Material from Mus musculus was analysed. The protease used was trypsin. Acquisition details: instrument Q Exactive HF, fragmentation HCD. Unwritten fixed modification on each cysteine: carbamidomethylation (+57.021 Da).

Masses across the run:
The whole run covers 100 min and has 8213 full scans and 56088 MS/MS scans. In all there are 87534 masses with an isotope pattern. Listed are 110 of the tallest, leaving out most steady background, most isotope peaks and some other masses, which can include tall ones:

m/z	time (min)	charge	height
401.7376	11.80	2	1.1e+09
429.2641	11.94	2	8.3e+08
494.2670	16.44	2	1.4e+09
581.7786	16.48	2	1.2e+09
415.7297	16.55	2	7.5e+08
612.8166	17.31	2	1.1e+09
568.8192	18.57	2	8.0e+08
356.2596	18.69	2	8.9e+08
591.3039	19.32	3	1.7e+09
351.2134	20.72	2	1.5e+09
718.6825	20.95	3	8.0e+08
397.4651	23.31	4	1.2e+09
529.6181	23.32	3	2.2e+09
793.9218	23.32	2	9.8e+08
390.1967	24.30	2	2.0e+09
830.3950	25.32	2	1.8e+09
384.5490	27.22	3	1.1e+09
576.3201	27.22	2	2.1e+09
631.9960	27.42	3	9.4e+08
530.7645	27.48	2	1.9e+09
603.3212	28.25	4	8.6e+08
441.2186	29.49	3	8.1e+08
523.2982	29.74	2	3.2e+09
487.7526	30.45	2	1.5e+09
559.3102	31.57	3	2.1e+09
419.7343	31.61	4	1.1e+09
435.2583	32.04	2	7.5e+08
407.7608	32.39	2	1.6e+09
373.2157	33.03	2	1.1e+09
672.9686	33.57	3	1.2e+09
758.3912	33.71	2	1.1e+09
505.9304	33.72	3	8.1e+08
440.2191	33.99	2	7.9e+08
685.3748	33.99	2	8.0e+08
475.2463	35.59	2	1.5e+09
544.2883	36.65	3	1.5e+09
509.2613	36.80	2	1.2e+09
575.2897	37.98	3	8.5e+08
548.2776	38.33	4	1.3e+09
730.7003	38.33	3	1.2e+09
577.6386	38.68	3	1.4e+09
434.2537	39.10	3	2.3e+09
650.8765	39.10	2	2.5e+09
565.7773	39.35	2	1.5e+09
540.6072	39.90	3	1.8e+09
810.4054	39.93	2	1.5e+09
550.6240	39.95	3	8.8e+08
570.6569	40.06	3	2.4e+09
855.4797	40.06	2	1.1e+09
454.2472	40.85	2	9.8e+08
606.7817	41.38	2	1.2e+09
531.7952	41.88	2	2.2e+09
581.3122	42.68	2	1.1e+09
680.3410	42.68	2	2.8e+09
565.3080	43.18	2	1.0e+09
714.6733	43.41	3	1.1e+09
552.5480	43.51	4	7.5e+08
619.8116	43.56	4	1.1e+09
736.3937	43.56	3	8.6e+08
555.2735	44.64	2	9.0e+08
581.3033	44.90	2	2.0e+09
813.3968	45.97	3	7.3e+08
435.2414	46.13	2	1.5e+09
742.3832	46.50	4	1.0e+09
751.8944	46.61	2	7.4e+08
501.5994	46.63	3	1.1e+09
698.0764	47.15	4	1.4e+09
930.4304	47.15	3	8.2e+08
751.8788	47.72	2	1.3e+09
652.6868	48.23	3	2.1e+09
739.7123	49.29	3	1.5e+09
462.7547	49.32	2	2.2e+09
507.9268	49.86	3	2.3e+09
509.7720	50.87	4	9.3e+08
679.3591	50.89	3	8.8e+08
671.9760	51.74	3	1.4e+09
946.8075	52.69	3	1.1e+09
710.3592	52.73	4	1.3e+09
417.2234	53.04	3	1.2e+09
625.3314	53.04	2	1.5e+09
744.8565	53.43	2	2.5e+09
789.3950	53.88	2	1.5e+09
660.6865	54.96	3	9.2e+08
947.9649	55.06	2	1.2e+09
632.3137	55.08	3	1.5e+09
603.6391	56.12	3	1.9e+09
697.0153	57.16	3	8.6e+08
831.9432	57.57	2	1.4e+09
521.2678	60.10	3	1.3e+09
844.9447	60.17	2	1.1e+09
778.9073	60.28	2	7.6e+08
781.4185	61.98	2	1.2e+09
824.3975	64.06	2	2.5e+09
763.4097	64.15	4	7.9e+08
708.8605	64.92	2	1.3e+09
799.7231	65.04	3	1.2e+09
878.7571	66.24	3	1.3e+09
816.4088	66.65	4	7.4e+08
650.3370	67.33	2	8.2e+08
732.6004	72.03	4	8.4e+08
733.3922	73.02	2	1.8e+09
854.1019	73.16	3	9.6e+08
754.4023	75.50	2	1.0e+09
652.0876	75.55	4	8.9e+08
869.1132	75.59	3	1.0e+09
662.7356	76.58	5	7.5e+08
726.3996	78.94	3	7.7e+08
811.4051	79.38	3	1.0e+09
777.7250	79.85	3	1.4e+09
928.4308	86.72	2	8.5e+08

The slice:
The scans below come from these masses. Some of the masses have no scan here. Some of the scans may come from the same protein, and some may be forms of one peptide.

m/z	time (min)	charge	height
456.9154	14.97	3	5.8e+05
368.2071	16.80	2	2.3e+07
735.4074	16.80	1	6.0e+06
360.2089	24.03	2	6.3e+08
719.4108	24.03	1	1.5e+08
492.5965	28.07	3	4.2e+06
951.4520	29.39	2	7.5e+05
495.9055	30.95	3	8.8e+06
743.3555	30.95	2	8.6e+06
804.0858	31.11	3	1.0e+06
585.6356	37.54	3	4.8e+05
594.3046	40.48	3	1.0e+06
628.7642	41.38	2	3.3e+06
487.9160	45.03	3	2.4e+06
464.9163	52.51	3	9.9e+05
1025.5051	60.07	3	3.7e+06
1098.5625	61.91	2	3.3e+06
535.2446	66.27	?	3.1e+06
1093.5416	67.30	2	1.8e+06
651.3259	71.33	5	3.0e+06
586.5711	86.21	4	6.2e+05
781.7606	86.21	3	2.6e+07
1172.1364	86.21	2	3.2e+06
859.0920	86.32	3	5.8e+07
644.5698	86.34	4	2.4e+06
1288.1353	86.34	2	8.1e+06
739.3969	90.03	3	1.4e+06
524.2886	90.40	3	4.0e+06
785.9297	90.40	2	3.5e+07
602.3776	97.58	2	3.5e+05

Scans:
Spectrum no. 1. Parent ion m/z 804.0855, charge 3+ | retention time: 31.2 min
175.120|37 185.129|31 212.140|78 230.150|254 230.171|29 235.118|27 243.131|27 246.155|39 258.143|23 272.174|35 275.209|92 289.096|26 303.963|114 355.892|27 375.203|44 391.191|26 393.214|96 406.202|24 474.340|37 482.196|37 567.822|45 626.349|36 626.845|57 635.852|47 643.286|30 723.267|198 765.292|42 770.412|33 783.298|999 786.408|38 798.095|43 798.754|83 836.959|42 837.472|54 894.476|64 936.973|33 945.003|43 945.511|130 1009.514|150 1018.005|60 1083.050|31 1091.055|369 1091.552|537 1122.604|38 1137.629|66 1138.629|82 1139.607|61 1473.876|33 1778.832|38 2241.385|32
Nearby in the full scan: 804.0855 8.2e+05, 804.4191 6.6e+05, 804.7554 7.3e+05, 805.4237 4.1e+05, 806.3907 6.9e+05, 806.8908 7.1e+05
Fragment ions: no assignments
Rank 1: none found

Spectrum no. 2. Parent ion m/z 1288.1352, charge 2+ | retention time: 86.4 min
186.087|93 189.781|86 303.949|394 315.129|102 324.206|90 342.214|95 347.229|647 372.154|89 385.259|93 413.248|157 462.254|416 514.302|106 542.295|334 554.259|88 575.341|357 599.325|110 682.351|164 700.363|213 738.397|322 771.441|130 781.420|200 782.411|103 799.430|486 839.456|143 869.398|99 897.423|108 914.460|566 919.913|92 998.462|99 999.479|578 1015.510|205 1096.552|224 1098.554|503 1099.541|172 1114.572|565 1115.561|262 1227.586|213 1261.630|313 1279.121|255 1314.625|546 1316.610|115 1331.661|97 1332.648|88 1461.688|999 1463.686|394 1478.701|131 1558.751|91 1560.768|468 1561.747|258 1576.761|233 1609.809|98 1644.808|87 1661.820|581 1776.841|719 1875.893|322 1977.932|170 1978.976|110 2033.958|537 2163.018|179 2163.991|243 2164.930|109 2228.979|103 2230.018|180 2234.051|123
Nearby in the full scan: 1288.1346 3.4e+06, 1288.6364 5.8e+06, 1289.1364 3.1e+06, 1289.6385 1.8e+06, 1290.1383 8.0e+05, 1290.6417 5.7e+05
Fragment ions:
- int NA, 186.087
- int NAE, 315.129
- b3-H2O, 324.206
- b3, 342.214
- y3, 347.229
- int NAEG, 372.154
- b4, 413.248
- y4, 462.254
- a5, 514.302
- b5, 542.295
- y5, 575.341
- b6, 599.325
- b7-H2O, 682.351
- b7, 700.363
- y6, 738.397
- a8, 771.441
- b8-H2O, 781.420
- b8-NH3, 782.411
- b8, 799.430
- y7, 839.456
- b9-NH3, 897.423
- b9, 914.460
- b10-NH3, 998.462
- y8, 999.479
- b10, 1015.510
- b11-H2O, 1096.552
- y9, 1098.554
- b11, 1114.572
- y10, 1227.586
- b12, 1261.630
- precursor-H2O++, 1279.121
- y11, 1314.625
- b13-NH3, 1331.661
- y12, 1461.688
- b15-H2O, 1558.751
- y13, 1560.768
- b15, 1576.761
- y14-NH3, 1644.808
- y14, 1661.820
- y15, 1776.841
- y16, 1875.893
- y18, 2033.958
- y19, 2163.018
- y20, 2234.051
Rank 1: KVNAEGTVDTVFSEVCTYLDSLK [99%]
From: Adenylate kinase isoenzyme 1 (Ak1, Q9R0Y5)

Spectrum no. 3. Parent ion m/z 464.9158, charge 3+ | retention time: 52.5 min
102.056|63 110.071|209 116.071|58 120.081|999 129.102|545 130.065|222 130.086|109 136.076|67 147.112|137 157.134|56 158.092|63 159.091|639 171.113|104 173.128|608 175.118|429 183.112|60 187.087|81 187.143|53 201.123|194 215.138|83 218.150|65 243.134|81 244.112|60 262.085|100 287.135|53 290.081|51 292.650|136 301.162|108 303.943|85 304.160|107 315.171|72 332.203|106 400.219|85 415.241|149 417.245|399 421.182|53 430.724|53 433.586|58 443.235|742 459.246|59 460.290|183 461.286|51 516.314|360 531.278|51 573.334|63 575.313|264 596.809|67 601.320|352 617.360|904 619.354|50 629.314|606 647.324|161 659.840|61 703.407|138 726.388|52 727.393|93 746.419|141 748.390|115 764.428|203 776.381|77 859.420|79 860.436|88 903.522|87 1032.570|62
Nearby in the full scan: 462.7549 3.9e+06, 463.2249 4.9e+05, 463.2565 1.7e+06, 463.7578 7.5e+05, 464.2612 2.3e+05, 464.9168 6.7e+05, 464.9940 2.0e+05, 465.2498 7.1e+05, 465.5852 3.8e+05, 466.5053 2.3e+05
Fragment ions:
- immonium E, 102.056
- immonium F, 120.081
- b3++, 158.092
- immonium W, 159.091
- int TV-CO, 173.128
- y1, 175.118
- int TV-H2O, 183.112
- int TV, 201.123
- int LE-CO, 215.138
- int LE, 243.134
- y2-NH3, 287.135
- y2, 304.160
- y3-NH3, 400.219
- a4, 415.241
- y3, 417.245
- b4, 443.235
- precursor-NH3+++, 459.246
- y4, 516.314
- y8-NH3++, 531.278
- a5, 601.320
- y5, 617.360
- b5, 629.314
- y6-H2O, 746.419
- a6, 748.390
- y6, 764.428
- b6, 776.381
- b7-H2O, 859.420
Rank 1: RTGQWFTVLER [99%]
From: Myosin-binding protein H (Mybph, P70402)

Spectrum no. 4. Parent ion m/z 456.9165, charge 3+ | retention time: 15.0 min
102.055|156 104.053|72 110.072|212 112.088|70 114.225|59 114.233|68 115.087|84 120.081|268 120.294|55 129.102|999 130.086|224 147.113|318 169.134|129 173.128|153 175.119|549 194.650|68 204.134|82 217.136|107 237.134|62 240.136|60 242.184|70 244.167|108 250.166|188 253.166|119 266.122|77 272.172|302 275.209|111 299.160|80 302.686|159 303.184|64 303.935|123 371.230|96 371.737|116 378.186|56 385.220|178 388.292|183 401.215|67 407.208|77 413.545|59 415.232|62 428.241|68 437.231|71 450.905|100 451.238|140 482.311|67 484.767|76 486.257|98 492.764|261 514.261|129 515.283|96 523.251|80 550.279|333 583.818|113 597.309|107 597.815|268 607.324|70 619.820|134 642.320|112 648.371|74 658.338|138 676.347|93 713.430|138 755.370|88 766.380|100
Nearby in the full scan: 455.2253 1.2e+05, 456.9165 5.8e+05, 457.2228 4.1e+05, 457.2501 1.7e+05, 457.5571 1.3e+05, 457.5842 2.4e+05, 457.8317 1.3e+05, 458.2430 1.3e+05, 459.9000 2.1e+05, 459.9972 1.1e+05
Fragment ions:
- immonium E, 102.055
- immonium R-NH3, 112.088
- y1, 175.119
- b2-NH3, 253.166
- y5-NH3++, 299.160
- b3, 385.220
- y3, 401.215
- y7++, 428.241
- precursor-NH3+++, 451.238
- b8++, 484.767
- y8++, 492.764
- b4, 514.261
- y9++, 550.279
- y5-NH3, 597.309
- b10++, 597.815
- y10-NH3++, 619.820
- b5, 642.320
Rank 1: LRDEQLRGPER [99%]
From: Threonine--tRNA ligase 2, cytoplasmic (Tars3, Q8BLY2)

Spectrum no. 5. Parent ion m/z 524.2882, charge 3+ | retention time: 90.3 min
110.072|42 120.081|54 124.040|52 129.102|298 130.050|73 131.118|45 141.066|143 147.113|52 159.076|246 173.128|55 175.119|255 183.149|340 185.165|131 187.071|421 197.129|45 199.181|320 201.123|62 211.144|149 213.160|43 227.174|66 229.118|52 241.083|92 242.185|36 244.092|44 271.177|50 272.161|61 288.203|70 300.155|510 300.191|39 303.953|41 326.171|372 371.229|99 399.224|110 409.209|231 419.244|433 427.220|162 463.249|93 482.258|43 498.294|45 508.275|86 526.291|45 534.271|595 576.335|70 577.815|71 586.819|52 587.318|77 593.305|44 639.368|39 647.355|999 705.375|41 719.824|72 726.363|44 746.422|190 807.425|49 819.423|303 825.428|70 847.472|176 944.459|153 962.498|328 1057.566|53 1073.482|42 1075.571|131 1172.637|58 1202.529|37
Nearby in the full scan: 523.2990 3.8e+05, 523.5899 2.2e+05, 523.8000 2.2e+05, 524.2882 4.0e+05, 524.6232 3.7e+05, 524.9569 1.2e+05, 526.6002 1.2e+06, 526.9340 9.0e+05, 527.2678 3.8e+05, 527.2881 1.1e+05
Fragment ions:
- a2, 159.076
- int TV-CO, 173.128
- y1, 175.119
- int PL-CO, 183.149
- int LV-CO, 185.165
- b2, 187.071
- int VP, 197.129
- int TV, 201.123
- int PL, 211.144
- int LV, 213.160
- int LD, 229.118
- y2-NH3, 271.177
- a3, 272.161
- y2, 288.203
- b3, 300.155
- int PLD, 326.171
- a4, 371.229
- b4, 399.224
- y3, 419.244
- int PLDT, 427.220
- int PLDTV, 526.291
- y4, 534.271
- y10-H2O++, 577.815
- y10++, 586.819
- int PLDTVL, 639.368
- y5, 647.355
- y6, 746.422
- b8-H2O, 807.425
- b8, 825.428
- y7, 847.472
- y8, 962.498
- y9-H2O, 1057.566
- y10, 1172.637
Rank 1: GELVPLDTVLDMLR [99%]
From: Adenylate kinase isoenzyme 1 (Ak1, Q9R0Y5)

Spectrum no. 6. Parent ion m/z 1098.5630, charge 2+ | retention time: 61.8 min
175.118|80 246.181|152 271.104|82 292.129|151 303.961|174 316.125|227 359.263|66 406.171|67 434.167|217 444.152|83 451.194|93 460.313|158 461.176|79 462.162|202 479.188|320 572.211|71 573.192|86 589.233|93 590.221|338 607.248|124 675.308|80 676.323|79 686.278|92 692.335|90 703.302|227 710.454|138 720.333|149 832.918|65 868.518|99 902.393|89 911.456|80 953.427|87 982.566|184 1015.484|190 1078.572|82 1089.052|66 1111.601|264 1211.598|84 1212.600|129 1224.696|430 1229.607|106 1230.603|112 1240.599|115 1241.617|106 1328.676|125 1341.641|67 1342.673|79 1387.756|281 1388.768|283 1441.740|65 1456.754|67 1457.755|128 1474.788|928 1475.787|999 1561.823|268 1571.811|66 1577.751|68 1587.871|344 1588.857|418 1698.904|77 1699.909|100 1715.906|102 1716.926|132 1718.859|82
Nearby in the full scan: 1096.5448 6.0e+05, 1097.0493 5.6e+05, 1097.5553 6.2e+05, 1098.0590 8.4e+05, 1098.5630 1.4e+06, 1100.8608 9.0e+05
Fragment ions: no assignments
Rank 1: none found
Several fragments fit a peptide of similar m/z: SGGNYQISYLENSAHLTIVK, charge 2, m/z 1097.56; its peaks: y2 246.181, b4 316.125, y3 359.263, y4 460.313, b5 479.188, b6 607.248, y6 710.454, b7 720.333, y9 982.566, y11 1224.696, y12 1387.756, y13 1474.788, y14 1587.871

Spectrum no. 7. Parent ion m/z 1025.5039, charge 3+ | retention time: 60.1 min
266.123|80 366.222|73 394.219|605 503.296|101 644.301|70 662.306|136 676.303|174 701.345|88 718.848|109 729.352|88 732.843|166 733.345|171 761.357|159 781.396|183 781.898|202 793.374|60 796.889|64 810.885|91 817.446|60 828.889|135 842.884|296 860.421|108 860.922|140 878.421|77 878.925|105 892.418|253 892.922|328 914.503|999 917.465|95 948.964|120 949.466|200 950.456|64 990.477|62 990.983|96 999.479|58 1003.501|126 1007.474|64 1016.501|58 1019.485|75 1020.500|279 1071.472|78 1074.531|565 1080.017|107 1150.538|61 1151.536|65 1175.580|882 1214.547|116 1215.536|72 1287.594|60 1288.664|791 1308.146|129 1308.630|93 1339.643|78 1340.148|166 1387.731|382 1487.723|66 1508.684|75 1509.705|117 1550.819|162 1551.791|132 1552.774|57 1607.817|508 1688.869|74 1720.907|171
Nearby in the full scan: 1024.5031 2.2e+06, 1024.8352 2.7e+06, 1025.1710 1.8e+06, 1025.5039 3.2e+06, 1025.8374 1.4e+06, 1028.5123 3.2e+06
Fragment ions: no assignments
Rank 1: unknown

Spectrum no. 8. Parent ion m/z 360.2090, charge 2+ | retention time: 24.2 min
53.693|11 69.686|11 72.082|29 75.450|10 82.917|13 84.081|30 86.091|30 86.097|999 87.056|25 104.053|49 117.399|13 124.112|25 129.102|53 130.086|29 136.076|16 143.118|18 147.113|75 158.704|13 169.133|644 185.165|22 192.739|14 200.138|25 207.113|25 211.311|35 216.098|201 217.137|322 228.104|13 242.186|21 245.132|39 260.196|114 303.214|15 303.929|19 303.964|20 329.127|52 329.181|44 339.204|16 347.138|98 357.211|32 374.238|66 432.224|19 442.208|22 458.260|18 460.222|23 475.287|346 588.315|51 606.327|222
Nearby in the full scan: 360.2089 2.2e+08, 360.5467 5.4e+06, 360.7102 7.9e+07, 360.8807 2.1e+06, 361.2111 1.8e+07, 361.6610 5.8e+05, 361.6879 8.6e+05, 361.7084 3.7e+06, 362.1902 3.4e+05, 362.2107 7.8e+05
Fragment ions:
- immonium K-NH3, 84.081
- immonium L/I, 86.097
- immonium M, 104.053
- y1-H2O, 129.102
- y1-NH3, 130.086
- y1, 147.113
- int ASG, 216.098
- a2, 217.137
- y2-H2O, 242.186
- b2, 245.132
- y2, 260.196
- int ASGI, 329.181
- int MASG, 347.138
- a5, 432.224
- b5-H2O, 442.208
- y5-NH3, 458.260
- b5, 460.222
- y5, 475.287
- y6-H2O, 588.315
- y6, 606.327
Rank 1: IMASGIK [90%]
From: PR domain zinc finger protein 2 (Prdm2, A2A7B5)

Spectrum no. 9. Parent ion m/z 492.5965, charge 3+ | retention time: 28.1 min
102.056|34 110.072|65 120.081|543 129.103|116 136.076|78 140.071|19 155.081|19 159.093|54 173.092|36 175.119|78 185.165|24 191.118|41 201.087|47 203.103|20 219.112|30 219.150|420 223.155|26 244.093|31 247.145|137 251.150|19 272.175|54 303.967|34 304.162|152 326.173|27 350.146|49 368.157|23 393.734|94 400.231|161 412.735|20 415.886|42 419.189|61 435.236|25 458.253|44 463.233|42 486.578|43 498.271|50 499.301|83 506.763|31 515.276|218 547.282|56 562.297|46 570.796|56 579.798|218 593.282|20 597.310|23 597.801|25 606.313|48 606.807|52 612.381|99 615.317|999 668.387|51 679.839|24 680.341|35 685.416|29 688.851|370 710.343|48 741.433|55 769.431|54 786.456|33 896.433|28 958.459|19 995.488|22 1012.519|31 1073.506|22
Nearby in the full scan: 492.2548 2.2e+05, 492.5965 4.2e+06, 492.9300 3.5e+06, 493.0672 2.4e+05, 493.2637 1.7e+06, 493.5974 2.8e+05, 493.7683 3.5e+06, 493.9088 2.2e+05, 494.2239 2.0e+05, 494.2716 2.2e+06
Fragment ions:
- immonium H, 110.072
- immonium F, 120.081
- immonium Y, 136.076
- int FA-CO, 191.118
- int FA, 219.112
- a2, 219.150
- b2, 247.145
- b4-H2O, 463.233
- y8++, 498.271
- b9++, 547.282
- y9-H2O++, 570.796
- y9++, 579.798
- y10-H2O++, 606.313
- y10-NH3++, 606.807
- y10++, 615.317
- y11-H2O++, 679.839
- y11-NH3++, 680.341
- y11++, 688.851
Rank 1: VFAYHSIFQVHK [90%]
From: RIKEN cDNA 4930522L14 gene (4930522L14Rik, E9QAG4)

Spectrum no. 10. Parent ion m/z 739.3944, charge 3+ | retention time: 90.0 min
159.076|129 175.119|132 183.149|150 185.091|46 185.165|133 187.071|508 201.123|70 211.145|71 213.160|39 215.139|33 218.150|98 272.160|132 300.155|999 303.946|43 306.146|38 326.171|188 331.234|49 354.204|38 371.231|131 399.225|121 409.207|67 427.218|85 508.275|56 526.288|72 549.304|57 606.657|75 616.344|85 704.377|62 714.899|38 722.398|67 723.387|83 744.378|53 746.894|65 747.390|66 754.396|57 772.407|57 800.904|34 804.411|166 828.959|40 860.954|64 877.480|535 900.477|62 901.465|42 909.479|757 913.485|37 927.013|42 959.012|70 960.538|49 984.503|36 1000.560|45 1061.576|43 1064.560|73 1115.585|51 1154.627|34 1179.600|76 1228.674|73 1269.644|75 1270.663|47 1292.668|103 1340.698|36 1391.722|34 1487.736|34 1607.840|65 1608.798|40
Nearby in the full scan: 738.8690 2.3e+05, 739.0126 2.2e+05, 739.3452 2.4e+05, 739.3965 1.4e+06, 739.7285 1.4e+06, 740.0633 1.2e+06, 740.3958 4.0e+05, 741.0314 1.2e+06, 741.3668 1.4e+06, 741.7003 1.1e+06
Relative to scan 5, this peptide measures about 645.32 Da heavier. The peaks in common include that scan's b2, b3 and b4. Moved by the same mass, divided by the ion's charge: that scan's y3 to 1064.560 (y9 here), y5 to 1292.668 (y11 here), y10++ to 909.479 (y16++ here).
Fragment ions:
- a2, 159.076
- int PL-CO, 183.149
- int LV-CO, 185.165
- b2, 187.071
- y2-NH3, 201.123
- int PL, 211.145
- int LV, 213.160
- y2, 218.150
- a3, 272.160
- b3, 300.155
- int PLD, 326.171
- y3, 331.234
- a4, 371.231
- b4, 399.225
- int PLDT, 427.218
- int PLDTV, 526.288
- y5, 549.304
- y13-CH4SO++, 714.899
- y13++, 746.894
- y13++ 13C, 747.390
- y14-CH4SO++, 772.407
- y14++, 804.411
- y15++, 860.954
- y16-CH4SO++, 877.480
- y16-H2O++, 900.477
- y16++, 909.479
- y17-CH4SO++, 927.013
- y17++, 959.012
- y9-CH4SO, 1000.560
- y9, 1064.560
- y10-CH4SO, 1115.585
- y11-CH4SO, 1228.674
- y11, 1292.668
Rank 1: GELVPLDTVLDMLRDAM[Oxidation]LAK [75%]; alternatively GELVPLDTVLDM[Oxidation]LRDAMLAK [20%]
From: Adenylate kinase isoenzyme 1 (Ak1, Q9R0Y5)

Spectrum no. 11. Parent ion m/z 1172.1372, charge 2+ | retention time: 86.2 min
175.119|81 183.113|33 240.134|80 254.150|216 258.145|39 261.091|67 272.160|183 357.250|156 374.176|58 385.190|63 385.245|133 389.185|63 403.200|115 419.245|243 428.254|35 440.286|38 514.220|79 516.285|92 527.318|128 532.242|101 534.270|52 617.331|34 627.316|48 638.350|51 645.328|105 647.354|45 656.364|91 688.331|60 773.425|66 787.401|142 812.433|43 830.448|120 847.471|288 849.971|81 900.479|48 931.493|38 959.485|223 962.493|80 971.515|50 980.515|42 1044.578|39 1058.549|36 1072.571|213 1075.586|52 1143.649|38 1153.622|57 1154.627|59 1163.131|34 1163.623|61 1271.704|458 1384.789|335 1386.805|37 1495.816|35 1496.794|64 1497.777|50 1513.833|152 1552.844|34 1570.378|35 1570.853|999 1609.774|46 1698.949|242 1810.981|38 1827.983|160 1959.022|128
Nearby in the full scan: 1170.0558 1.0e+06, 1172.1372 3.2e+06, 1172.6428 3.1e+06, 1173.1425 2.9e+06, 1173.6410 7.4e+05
Against scan 5, the neutral mass is about 772.42 Da heavier. The peaks in common include scan 5's y1, y3, y4, y5, y7 and y8. Shifted by that mass: scan 5's b2 to 959.485 (b9 here), b3 to 1072.571 (b10 here).
Fragment ions:
- y1, 175.119
- b2-H2O, 183.113
- int EK-H2O, 240.134
- b3-H2O, 254.150
- int EK, 258.145
- int ME, 261.091
- b3, 272.160
- a4, 357.250
- int IME, 374.176
- b4, 385.245
- int MEK, 389.185
- int SAIM, 403.200
- y3, 419.245
- int KGEL, 428.254
- b5, 516.285
- y4, 534.270
- a6, 617.331
- b6-H2O, 627.316
- b6, 645.328
- y5, 647.354
- b7, 773.425
- b8-H2O, 812.433
- b8, 830.448
- y7, 847.471
- y15++, 849.971
- a9, 931.493
- b9, 959.485
- y8, 962.493
- y17-NH3++, 971.515
- a10, 1044.578
- y9-NH3, 1058.549
- b10, 1072.571
- y9, 1075.586
- b11-H2O, 1153.622
- b11-H2O 13C, 1154.627
- precursor-H2O++, 1163.131
- precursor-NH3++, 1163.623
- y11, 1271.704
- y12, 1384.789
- y13-H2O, 1495.816
- b14, 1496.794
- y13, 1513.833
- y14-H2O, 1552.844
- y14, 1570.853
- y15, 1698.949
- y16-NH3, 1810.981
- y16, 1827.983
- y17, 1959.022
Rank 1: LSAIMEKGELVPLDTVLDMLR [99%]
From: Adenylate kinase isoenzyme 1 (Ak1, Q9R0Y5)

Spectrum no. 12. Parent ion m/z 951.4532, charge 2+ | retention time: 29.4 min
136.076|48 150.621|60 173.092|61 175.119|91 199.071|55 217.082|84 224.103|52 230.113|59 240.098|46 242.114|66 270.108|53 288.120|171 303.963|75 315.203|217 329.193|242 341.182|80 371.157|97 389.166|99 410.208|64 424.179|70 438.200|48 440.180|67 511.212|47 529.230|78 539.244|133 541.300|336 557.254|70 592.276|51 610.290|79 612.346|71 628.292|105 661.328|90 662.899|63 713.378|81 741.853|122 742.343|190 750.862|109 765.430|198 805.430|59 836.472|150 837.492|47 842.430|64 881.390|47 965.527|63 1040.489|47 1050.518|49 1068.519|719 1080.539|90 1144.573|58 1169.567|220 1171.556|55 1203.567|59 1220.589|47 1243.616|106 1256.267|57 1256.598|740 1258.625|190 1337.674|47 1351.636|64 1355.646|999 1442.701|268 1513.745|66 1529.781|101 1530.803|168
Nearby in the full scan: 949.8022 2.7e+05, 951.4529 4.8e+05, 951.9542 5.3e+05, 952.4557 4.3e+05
Fragment ions:
- b2, 173.092
- int SE-H2O, 199.071
- int SE, 217.082
- b3-H2O, 242.114
- int SEA-H2O, 270.108
- int SEA, 288.120
- y3, 315.203
- b4-H2O, 371.157
- b4, 389.166
- b6-H2O, 529.230
- y5, 541.300
- b7-H2O, 628.292
- y7, 713.378
- y8, 842.430
- y10-H2O, 1050.518
- y10, 1068.519
- y11, 1169.567
- y12, 1256.598
- y14, 1442.701
- y15, 1513.745
Rank 1: ATSEASVSTPEETAPEPAK [99%]
From: Myosin-binding protein H (Mybph, P70402)

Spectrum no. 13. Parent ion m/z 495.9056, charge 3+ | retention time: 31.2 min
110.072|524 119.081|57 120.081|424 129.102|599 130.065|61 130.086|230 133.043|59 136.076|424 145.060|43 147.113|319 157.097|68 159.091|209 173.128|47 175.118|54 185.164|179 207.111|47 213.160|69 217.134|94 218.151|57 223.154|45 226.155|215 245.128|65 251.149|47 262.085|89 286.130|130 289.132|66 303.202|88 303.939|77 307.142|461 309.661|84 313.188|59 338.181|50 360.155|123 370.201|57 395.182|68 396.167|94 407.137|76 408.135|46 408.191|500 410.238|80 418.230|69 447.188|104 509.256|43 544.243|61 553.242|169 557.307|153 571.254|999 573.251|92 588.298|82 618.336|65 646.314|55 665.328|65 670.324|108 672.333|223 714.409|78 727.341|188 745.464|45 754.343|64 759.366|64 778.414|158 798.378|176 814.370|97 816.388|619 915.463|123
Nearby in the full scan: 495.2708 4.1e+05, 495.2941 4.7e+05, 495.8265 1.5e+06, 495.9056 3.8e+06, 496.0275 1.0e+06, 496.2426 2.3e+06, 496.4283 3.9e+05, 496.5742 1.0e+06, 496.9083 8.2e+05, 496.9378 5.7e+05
Fragment ions:
- immonium F, 120.081
- y1-H2O, 129.102
- y1-NH3, 130.086
- immonium C(cam), 133.043
- immonium Y, 136.076
- int SG, 145.060
- y1, 147.113
- b3++, 157.097
- int PF-CO, 217.134
- b2, 226.155
- int PF, 245.128
- int TC, 262.085
- y4++, 286.130
- y2-H2O, 289.132
- y2, 307.142
- b3, 313.188
- int PFD, 360.155
- y3, 408.191
- b4, 410.238
- int SPFD, 447.188
- int PSPFD, 544.243
- y4-H2O, 553.242
- b5, 557.307
- y4, 571.254
- y5, 670.324
- b6, 672.333
- y6, 727.341
- b7, 759.366
- b8-H2O, 798.378
- y7, 814.370
- b8, 816.388
- b9, 915.463
Rank 1: KPSPFDSGVYTCK [99%]
From: Myosin-binding protein H (Mybph, P70402)

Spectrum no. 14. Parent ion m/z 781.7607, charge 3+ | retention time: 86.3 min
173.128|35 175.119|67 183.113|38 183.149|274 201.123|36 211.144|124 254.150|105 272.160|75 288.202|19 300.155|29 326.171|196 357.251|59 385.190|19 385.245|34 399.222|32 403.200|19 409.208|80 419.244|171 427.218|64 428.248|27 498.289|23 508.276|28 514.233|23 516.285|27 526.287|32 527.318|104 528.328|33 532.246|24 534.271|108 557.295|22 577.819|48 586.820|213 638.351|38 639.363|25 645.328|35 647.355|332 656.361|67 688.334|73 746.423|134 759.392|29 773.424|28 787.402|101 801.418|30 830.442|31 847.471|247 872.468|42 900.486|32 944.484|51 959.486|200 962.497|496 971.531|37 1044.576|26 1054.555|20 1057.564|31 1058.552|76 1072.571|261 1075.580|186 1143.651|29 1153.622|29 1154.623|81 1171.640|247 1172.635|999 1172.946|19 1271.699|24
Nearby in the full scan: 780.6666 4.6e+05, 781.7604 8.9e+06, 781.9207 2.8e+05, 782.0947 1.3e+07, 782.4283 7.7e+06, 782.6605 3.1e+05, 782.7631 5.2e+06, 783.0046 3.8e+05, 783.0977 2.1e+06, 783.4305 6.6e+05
Same neutral mass as scan 11, at another charge and at about the same time. The peaks in common include scan 11's y1, y3, y4, y5, y7, y8, y9 and y11.
Fragment ions:
- a2, 173.128
- y1, 175.119
- b2-H2O, 183.113
- int PL-CO, 183.149
- b2, 201.123
- int PL, 211.144
- b3-H2O, 254.150
- b3, 272.160
- y2, 288.202
- int GEL, 300.155
- int PLD, 326.171
- a4, 357.251
- b4, 385.245
- int GELV, 399.222
- int SAIM, 403.200
- y3, 419.244
- int PLDT, 427.218
- int KGEL, 428.248
- b5, 516.285
- int PLDTV, 526.287
- y4, 534.271
- y10++, 586.820
- b6, 645.328
- y5, 647.355
- y6, 746.423
- b7, 773.424
- b8, 830.442
- y7, 847.471
- y8-H2O, 944.484
- b9, 959.486
- y8, 962.497
- a10, 1044.576
- b10-H2O, 1054.555
- y9-H2O, 1057.564
- y9-NH3, 1058.552
- b10, 1072.571
- y9, 1075.580
- a11, 1143.651
- b11-H2O, 1153.622
- b11-NH3, 1154.623
- b11, 1171.640
- y10, 1172.635
- y11, 1271.699
Rank 1: LSAIMEKGELVPLDTVLDMLR [99%]
From: Adenylate kinase isoenzyme 1 (Ak1, Q9R0Y5)

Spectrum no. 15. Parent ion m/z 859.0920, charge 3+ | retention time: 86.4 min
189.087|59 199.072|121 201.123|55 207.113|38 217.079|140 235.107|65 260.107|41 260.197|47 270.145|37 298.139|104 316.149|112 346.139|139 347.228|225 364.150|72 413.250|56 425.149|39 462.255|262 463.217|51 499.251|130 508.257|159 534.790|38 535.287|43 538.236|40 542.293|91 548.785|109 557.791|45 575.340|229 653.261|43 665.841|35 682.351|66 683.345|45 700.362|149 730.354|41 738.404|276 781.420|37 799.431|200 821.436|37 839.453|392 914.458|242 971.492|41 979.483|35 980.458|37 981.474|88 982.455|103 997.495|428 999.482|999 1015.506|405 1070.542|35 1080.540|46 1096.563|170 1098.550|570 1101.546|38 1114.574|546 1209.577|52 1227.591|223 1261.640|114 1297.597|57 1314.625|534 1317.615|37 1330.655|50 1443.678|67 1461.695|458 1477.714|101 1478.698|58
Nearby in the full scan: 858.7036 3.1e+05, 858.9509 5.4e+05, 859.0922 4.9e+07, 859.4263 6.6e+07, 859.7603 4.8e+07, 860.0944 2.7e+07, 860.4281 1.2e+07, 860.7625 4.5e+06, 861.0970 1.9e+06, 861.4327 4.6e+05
The same neutral mass as scan 2, in a different charge state and at about the same time. Shared peaks include scan 2's y5, y6, y7, y8, y9, y10, y11 and y12.
Fragment ions:
- int TV, 201.123
- int FS-CO, 207.113
- int FS, 235.107
- int VC, 260.107
- y2, 260.197
- int TVD-H2O, 298.139
- int TVD, 316.149
- int FSE-H2O, 346.139
- y3, 347.228
- int FSE, 364.150
- b4, 413.250
- int CTY, 425.149
- y4, 462.255
- int DTVF, 463.217
- b10-H2O++, 499.251
- b10++, 508.257
- int CTYL, 538.236
- b5, 542.293
- b11-H2O++, 548.785
- b11++, 557.791
- y5, 575.340
- b13-H2O++, 665.841
- b7-H2O, 682.351
- b7, 700.362
- b14-H2O++, 730.354
- y6, 738.404
- b8-H2O, 781.420
- b8, 799.431
- y7-H2O, 821.436
- y7, 839.453
- b9, 914.458
- y17-NH3++, 980.458
- y8-H2O, 981.474
- y8-NH3, 982.455
- b10-H2O, 997.495
- y8, 999.482
- b10, 1015.506
- y9-H2O, 1080.540
- b11-H2O, 1096.563
- y9, 1098.550
- b11, 1114.574
- y10-H2O, 1209.577
- y10, 1227.591
- b12, 1261.640
- y11-NH3, 1297.597
- y11, 1314.625
- b13-H2O, 1330.655
- y12-H2O, 1443.678
- y12, 1461.695
- b14, 1477.714
Rank 1: KVNAEGTVDTVFSEVCTYLDSLK [99%]
From: Adenylate kinase isoenzyme 1 (Ak1, Q9R0Y5)

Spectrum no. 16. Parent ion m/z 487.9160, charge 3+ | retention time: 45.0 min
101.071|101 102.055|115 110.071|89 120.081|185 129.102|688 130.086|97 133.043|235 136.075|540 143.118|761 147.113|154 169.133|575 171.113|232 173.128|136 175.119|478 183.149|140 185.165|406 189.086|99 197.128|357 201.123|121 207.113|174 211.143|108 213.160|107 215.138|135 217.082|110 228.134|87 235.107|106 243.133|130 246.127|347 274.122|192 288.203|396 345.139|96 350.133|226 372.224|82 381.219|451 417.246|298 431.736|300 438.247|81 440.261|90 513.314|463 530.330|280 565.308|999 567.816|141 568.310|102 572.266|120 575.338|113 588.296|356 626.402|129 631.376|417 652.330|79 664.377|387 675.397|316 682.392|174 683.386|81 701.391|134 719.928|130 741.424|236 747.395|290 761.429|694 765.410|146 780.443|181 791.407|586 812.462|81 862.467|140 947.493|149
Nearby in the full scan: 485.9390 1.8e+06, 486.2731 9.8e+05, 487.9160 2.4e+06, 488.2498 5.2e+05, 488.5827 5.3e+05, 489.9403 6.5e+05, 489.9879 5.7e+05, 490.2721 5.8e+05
Fragment ions:
- immonium Q, 101.071
- immonium E, 102.055
- immonium C(cam), 133.043
- a2, 143.118
- b2, 171.113
- y1, 175.119
- y2, 288.203
- int SEQ, 345.139
- y3, 417.246
- y4, 530.330
- b6, 572.266
- y5, 631.376
- y6, 791.407
- y8, 947.493
Rank 1: AVSEQGVCTLEIR [99%]
From: Myosin-binding protein H (Mybph, P70402)

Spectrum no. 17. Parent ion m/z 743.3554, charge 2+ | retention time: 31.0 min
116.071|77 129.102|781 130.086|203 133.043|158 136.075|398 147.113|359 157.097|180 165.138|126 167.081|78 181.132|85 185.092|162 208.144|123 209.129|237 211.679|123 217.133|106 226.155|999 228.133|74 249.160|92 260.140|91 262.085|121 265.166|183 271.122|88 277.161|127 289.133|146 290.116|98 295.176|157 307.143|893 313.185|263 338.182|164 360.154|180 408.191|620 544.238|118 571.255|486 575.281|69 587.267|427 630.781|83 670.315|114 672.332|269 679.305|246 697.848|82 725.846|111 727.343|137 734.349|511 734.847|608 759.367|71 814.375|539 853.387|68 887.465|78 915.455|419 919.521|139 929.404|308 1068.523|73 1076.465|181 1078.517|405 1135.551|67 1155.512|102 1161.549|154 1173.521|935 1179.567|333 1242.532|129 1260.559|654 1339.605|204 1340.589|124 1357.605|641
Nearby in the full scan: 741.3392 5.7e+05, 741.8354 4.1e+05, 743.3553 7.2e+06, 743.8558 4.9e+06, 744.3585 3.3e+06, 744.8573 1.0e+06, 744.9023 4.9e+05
The same neutral mass as scan 13, in a different charge state and at about the same time. Shared peaks include scan 13's b9, y1, y2, y3, y4, y5, y6 and y7.
Fragment ions:
- y1-H2O, 129.102
- y1-NH3, 130.086
- immonium C(cam), 133.043
- immonium Y, 136.075
- y1, 147.113
- int GV, 157.097
- int PS-H2O, 167.081
- int PS, 185.092
- b2-H2O, 208.144
- b2-NH3, 209.129
- b2, 226.155
- int TC, 262.085
- y2-H2O, 289.133
- y2-NH3, 290.116
- b3-H2O, 295.176
- y2, 307.143
- b3, 313.185
- int PFD, 360.154
- y3, 408.191
- int PSPFD, 544.238
- y4, 571.255
- y10++, 587.267
- y11++, 630.781
- y5, 670.315
- b6, 672.332
- y12++, 679.305
- y6, 727.343
- precursor-H2O++, 734.349
- precursor-NH3++, 734.847
- b7, 759.367
- y7, 814.375
- a9, 887.465
- b9, 915.455
- y8, 929.404
- y9, 1076.465
- b10, 1078.517
- y10-H2O, 1155.512
- b11-H2O, 1161.549
- y10, 1173.521
- b11, 1179.567
- y11, 1260.559
- b12, 1339.605
- y12-NH3, 1340.589
- y12, 1357.605
Rank 1: KPSPFDSGVYTCK [99%]
From: Myosin-binding protein H (Mybph, P70402)

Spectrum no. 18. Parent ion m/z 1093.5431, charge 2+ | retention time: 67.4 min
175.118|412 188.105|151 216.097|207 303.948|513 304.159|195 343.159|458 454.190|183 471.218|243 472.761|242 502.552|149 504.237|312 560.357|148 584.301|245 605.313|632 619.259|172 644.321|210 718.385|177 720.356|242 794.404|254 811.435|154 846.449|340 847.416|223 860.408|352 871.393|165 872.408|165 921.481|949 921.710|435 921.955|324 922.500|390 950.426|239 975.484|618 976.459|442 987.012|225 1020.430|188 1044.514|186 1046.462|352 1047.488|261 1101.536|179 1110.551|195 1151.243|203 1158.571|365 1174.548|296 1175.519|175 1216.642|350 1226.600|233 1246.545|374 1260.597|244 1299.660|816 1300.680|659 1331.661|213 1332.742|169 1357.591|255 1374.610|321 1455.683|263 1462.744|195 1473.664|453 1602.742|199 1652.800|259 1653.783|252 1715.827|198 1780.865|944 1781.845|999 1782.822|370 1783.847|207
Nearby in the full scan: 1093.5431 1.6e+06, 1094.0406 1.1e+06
Fragment ions: no assignments
Rank 1: no reliable match
Several fragments fit a peptide of similar m/z: NDLQLQVQAEADGLADAEER, charge 2, m/z 1093.03; its peaks: y1 175.118, y2 304.159, b3 343.159, b4 471.218, y4 504.237, b5 584.301, b7 811.435, y8 860.408, y11 1175.519, y13 1374.610

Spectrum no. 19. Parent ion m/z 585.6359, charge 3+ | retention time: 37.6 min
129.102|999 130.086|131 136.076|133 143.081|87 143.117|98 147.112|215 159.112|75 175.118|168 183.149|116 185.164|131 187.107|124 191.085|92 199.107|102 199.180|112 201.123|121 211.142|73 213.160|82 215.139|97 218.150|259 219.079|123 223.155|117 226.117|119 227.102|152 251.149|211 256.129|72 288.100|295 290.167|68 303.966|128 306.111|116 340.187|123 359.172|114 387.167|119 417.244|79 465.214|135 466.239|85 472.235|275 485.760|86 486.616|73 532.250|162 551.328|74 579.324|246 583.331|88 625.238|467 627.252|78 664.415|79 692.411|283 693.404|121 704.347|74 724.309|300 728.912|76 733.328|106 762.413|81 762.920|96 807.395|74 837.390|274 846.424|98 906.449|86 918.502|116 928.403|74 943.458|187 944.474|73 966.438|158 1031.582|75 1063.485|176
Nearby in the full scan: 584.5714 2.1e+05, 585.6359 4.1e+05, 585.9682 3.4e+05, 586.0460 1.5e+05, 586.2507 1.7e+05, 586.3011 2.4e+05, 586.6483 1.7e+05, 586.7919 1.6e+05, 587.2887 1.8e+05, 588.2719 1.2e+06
Fragment ions:
- y1-H2O, 129.102
- y1-NH3, 130.086
- y1, 147.112
- y2-NH3, 201.123
- y2, 218.150
- b5++, 290.167
- int LPE, 340.187
- y4, 465.214
- b4, 466.239
- y9++, 532.250
- a5, 551.328
- b5, 579.324
- y5, 625.238
- a6, 664.415
- b6, 692.411
- y6, 724.309
- y7, 837.390
- b8, 918.502
- y8, 966.438
- b9, 1031.582
- y9, 1063.485
Rank 1: KAHEILPELVCCSAK [99%]
From: T-complex protein 1 subunit theta (Cct8, P42932)

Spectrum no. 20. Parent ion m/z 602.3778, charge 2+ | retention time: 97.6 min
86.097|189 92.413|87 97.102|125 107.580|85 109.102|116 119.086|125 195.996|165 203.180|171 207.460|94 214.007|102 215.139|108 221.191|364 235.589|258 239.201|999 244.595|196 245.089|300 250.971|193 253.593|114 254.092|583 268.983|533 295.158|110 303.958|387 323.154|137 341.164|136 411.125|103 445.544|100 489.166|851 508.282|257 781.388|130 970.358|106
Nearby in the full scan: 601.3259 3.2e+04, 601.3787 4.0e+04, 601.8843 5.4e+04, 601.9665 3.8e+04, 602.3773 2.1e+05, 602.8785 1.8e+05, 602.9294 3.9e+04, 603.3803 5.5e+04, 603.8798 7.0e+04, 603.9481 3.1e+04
Fragment ions: no assignments
Rank 1: unidentified

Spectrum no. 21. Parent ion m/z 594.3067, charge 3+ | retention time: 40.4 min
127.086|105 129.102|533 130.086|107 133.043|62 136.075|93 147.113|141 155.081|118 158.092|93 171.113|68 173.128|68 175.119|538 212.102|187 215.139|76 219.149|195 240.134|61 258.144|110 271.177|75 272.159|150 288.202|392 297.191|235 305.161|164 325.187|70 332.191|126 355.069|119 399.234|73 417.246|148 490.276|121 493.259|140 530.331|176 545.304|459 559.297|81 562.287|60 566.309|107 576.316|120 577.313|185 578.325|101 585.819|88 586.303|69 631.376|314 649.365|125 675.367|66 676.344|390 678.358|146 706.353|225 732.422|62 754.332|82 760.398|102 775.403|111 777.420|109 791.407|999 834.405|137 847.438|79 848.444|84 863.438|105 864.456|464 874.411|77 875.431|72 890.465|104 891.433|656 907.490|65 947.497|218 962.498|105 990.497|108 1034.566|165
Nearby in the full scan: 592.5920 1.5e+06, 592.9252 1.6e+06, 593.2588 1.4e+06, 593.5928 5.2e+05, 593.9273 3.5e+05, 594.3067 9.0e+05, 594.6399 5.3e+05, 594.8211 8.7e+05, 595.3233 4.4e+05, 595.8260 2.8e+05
Against scan 16, the neutral mass is about 319.17 Da heavier. The peaks in common include scan 16's y1, y2, y3, y4, y5, y6 and y8. Shifted by that mass: that scan's b2 to 490.276 (b4 here), b6 to 891.433 (b8 here).
Fragment ions:
- immonium C(cam), 133.043
- immonium Y, 136.075
- y1-NH3, 158.092
- int AV, 171.113
- y1, 175.119
- int TL, 215.139
- int AVS-H2O, 240.134
- int AVS, 258.144
- y2-NH3, 271.177
- y2, 288.202
- y3-H2O, 399.234
- y3, 417.246
- b4, 490.276
- y4, 530.331
- b5-H2O, 559.297
- b5, 577.313
- y5, 631.376
- a6, 678.358
- b6, 706.353
- y6, 791.407
- b7, 834.405
- a8, 863.438
- b8-NH3, 874.411
- y7, 890.465
- b8, 891.433
- y8, 947.497
- a9, 962.498
- b9, 990.497
Rank 1: YRAVSEQGVCTLEIR [99%]
From: Myosin-binding protein H (Mybph, P70402)
Further peaks fit a co-eluting peptide: GPGLSQAFVGQK, charge 2, m/z 594.82; its peaks: y1 147.113, b2 155.081, b3 212.102, b4 325.187, y3 332.191, y5 578.325, y6 649.365, y7 777.420, y8 864.456, y10 1034.566

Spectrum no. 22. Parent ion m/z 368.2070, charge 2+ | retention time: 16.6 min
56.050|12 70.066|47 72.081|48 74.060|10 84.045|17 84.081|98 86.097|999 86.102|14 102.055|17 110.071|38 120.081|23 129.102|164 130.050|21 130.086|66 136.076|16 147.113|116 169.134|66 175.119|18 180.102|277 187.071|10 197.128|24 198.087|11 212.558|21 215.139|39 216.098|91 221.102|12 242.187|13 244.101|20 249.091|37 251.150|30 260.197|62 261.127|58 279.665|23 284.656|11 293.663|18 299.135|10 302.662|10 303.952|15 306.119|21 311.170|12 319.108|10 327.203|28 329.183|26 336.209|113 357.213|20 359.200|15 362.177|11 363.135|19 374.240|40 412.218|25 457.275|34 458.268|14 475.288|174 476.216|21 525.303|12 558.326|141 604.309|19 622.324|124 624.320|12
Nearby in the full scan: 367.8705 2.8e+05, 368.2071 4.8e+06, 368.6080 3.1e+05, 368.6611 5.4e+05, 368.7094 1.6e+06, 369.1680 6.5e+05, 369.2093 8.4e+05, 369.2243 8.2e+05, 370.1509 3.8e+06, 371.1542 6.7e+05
Relative to scan 8, this peptide measures about 16.00 Da heavier. The peaks in common include that scan's y1, y2 and y5. Moved by the same mass: that scan's b2 to 261.127, b5 to 476.216, y6 to 622.324.
Fragment ions:
- immonium K-NH3, 84.081
- immonium L/I, 86.097
- y1-H2O, 129.102
- y1-NH3, 130.086
- y1, 147.113
- b2-CH4SO, 197.128
- int ASG-H2O, 198.087
- int ASG, 216.098
- y2-H2O, 242.187
- y2, 260.197
- b2, 261.127
- y6-H2O++, 302.662
- int ASGI, 329.183
- precursor-CH4SO++, 336.209
- precursor-H2O++, 359.200
- int M[Oxidation]ASG, 363.135
- b5-CH4SO, 412.218
- y5-H2O, 457.275
- y5, 475.288
- b5, 476.216
- b6-CH4SO, 525.303
- y6-CH4SO, 558.326
- y6-H2O, 604.309
- y6, 622.324
Rank 1: IM[Oxidation]ASGIK [95%]
From: PR domain zinc finger protein 2 (Prdm2, A2A7B5)

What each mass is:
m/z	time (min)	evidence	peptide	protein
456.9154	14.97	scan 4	LRDEQLRGPER	Tars3
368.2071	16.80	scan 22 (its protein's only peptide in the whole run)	IM[Oxidation]ASGIK	Prdm2 (rests on one peptide)
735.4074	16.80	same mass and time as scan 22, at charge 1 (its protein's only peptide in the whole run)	IM[Oxidation]ASGIK	Prdm2 (rests on one peptide)
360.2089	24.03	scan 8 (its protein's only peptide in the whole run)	IMASGIK	Prdm2 (rests on one peptide)
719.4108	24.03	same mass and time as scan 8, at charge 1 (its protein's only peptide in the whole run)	IMASGIK	Prdm2 (rests on one peptide)
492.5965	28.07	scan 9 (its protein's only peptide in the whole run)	VFAYHSIFQVHK	RIKEN cDNA 4930522L14 gene (E9QAG4) (rests on one peptide)
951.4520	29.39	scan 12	ATSEASVSTPEETAPEPAK	Mybph
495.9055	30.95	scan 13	KPSPFDSGVYTCK	Mybph
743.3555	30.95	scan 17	KPSPFDSGVYTCK	Mybph
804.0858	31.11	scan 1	unlabelled	-
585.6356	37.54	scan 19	KAHEILPELVCCSAK	Cct8
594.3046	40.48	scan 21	YRAVSEQGVCTLEIR	Mybph
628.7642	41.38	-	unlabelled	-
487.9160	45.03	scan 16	AVSEQGVCTLEIR	Mybph
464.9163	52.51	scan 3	RTGQWFTVLER	Mybph
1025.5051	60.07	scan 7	unlabelled	-
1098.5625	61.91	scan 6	unlabelled	-
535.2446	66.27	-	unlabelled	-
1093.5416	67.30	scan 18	unlabelled	-
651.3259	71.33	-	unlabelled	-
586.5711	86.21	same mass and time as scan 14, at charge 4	LSAIMEKGELVPLDTVLDMLR	Ak1
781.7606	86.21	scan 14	LSAIMEKGELVPLDTVLDMLR	Ak1
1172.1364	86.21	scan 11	LSAIMEKGELVPLDTVLDMLR	Ak1
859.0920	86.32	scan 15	KVNAEGTVDTVFSEVCTYLDSLK	Ak1
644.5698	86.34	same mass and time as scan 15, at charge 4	KVNAEGTVDTVFSEVCTYLDSLK	Ak1
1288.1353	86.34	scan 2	KVNAEGTVDTVFSEVCTYLDSLK	Ak1
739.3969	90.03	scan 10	GELVPLDTVLDMLRDAM[Oxidation]LAK (site uncertain)	Ak1
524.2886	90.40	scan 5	GELVPLDTVLDMLR	Ak1
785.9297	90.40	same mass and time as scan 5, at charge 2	GELVPLDTVLDMLR	Ak1
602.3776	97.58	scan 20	unlabelled	-

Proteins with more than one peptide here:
- Scans 2, 5, 10, 11, 14 and 15: 4 peptides of Adenylate kinase isoenzyme 1 (Ak1, Q9R0Y5). These scans cover residues 57-83 and 172-194 of its 194 residues.
- Scans 3, 12, 13, 16, 17 and 21: 5 peptides of Myosin-binding protein H (Mybph, P70402). These scans cover residues 5-23, 315-325 and 434-461 of its 483 residues.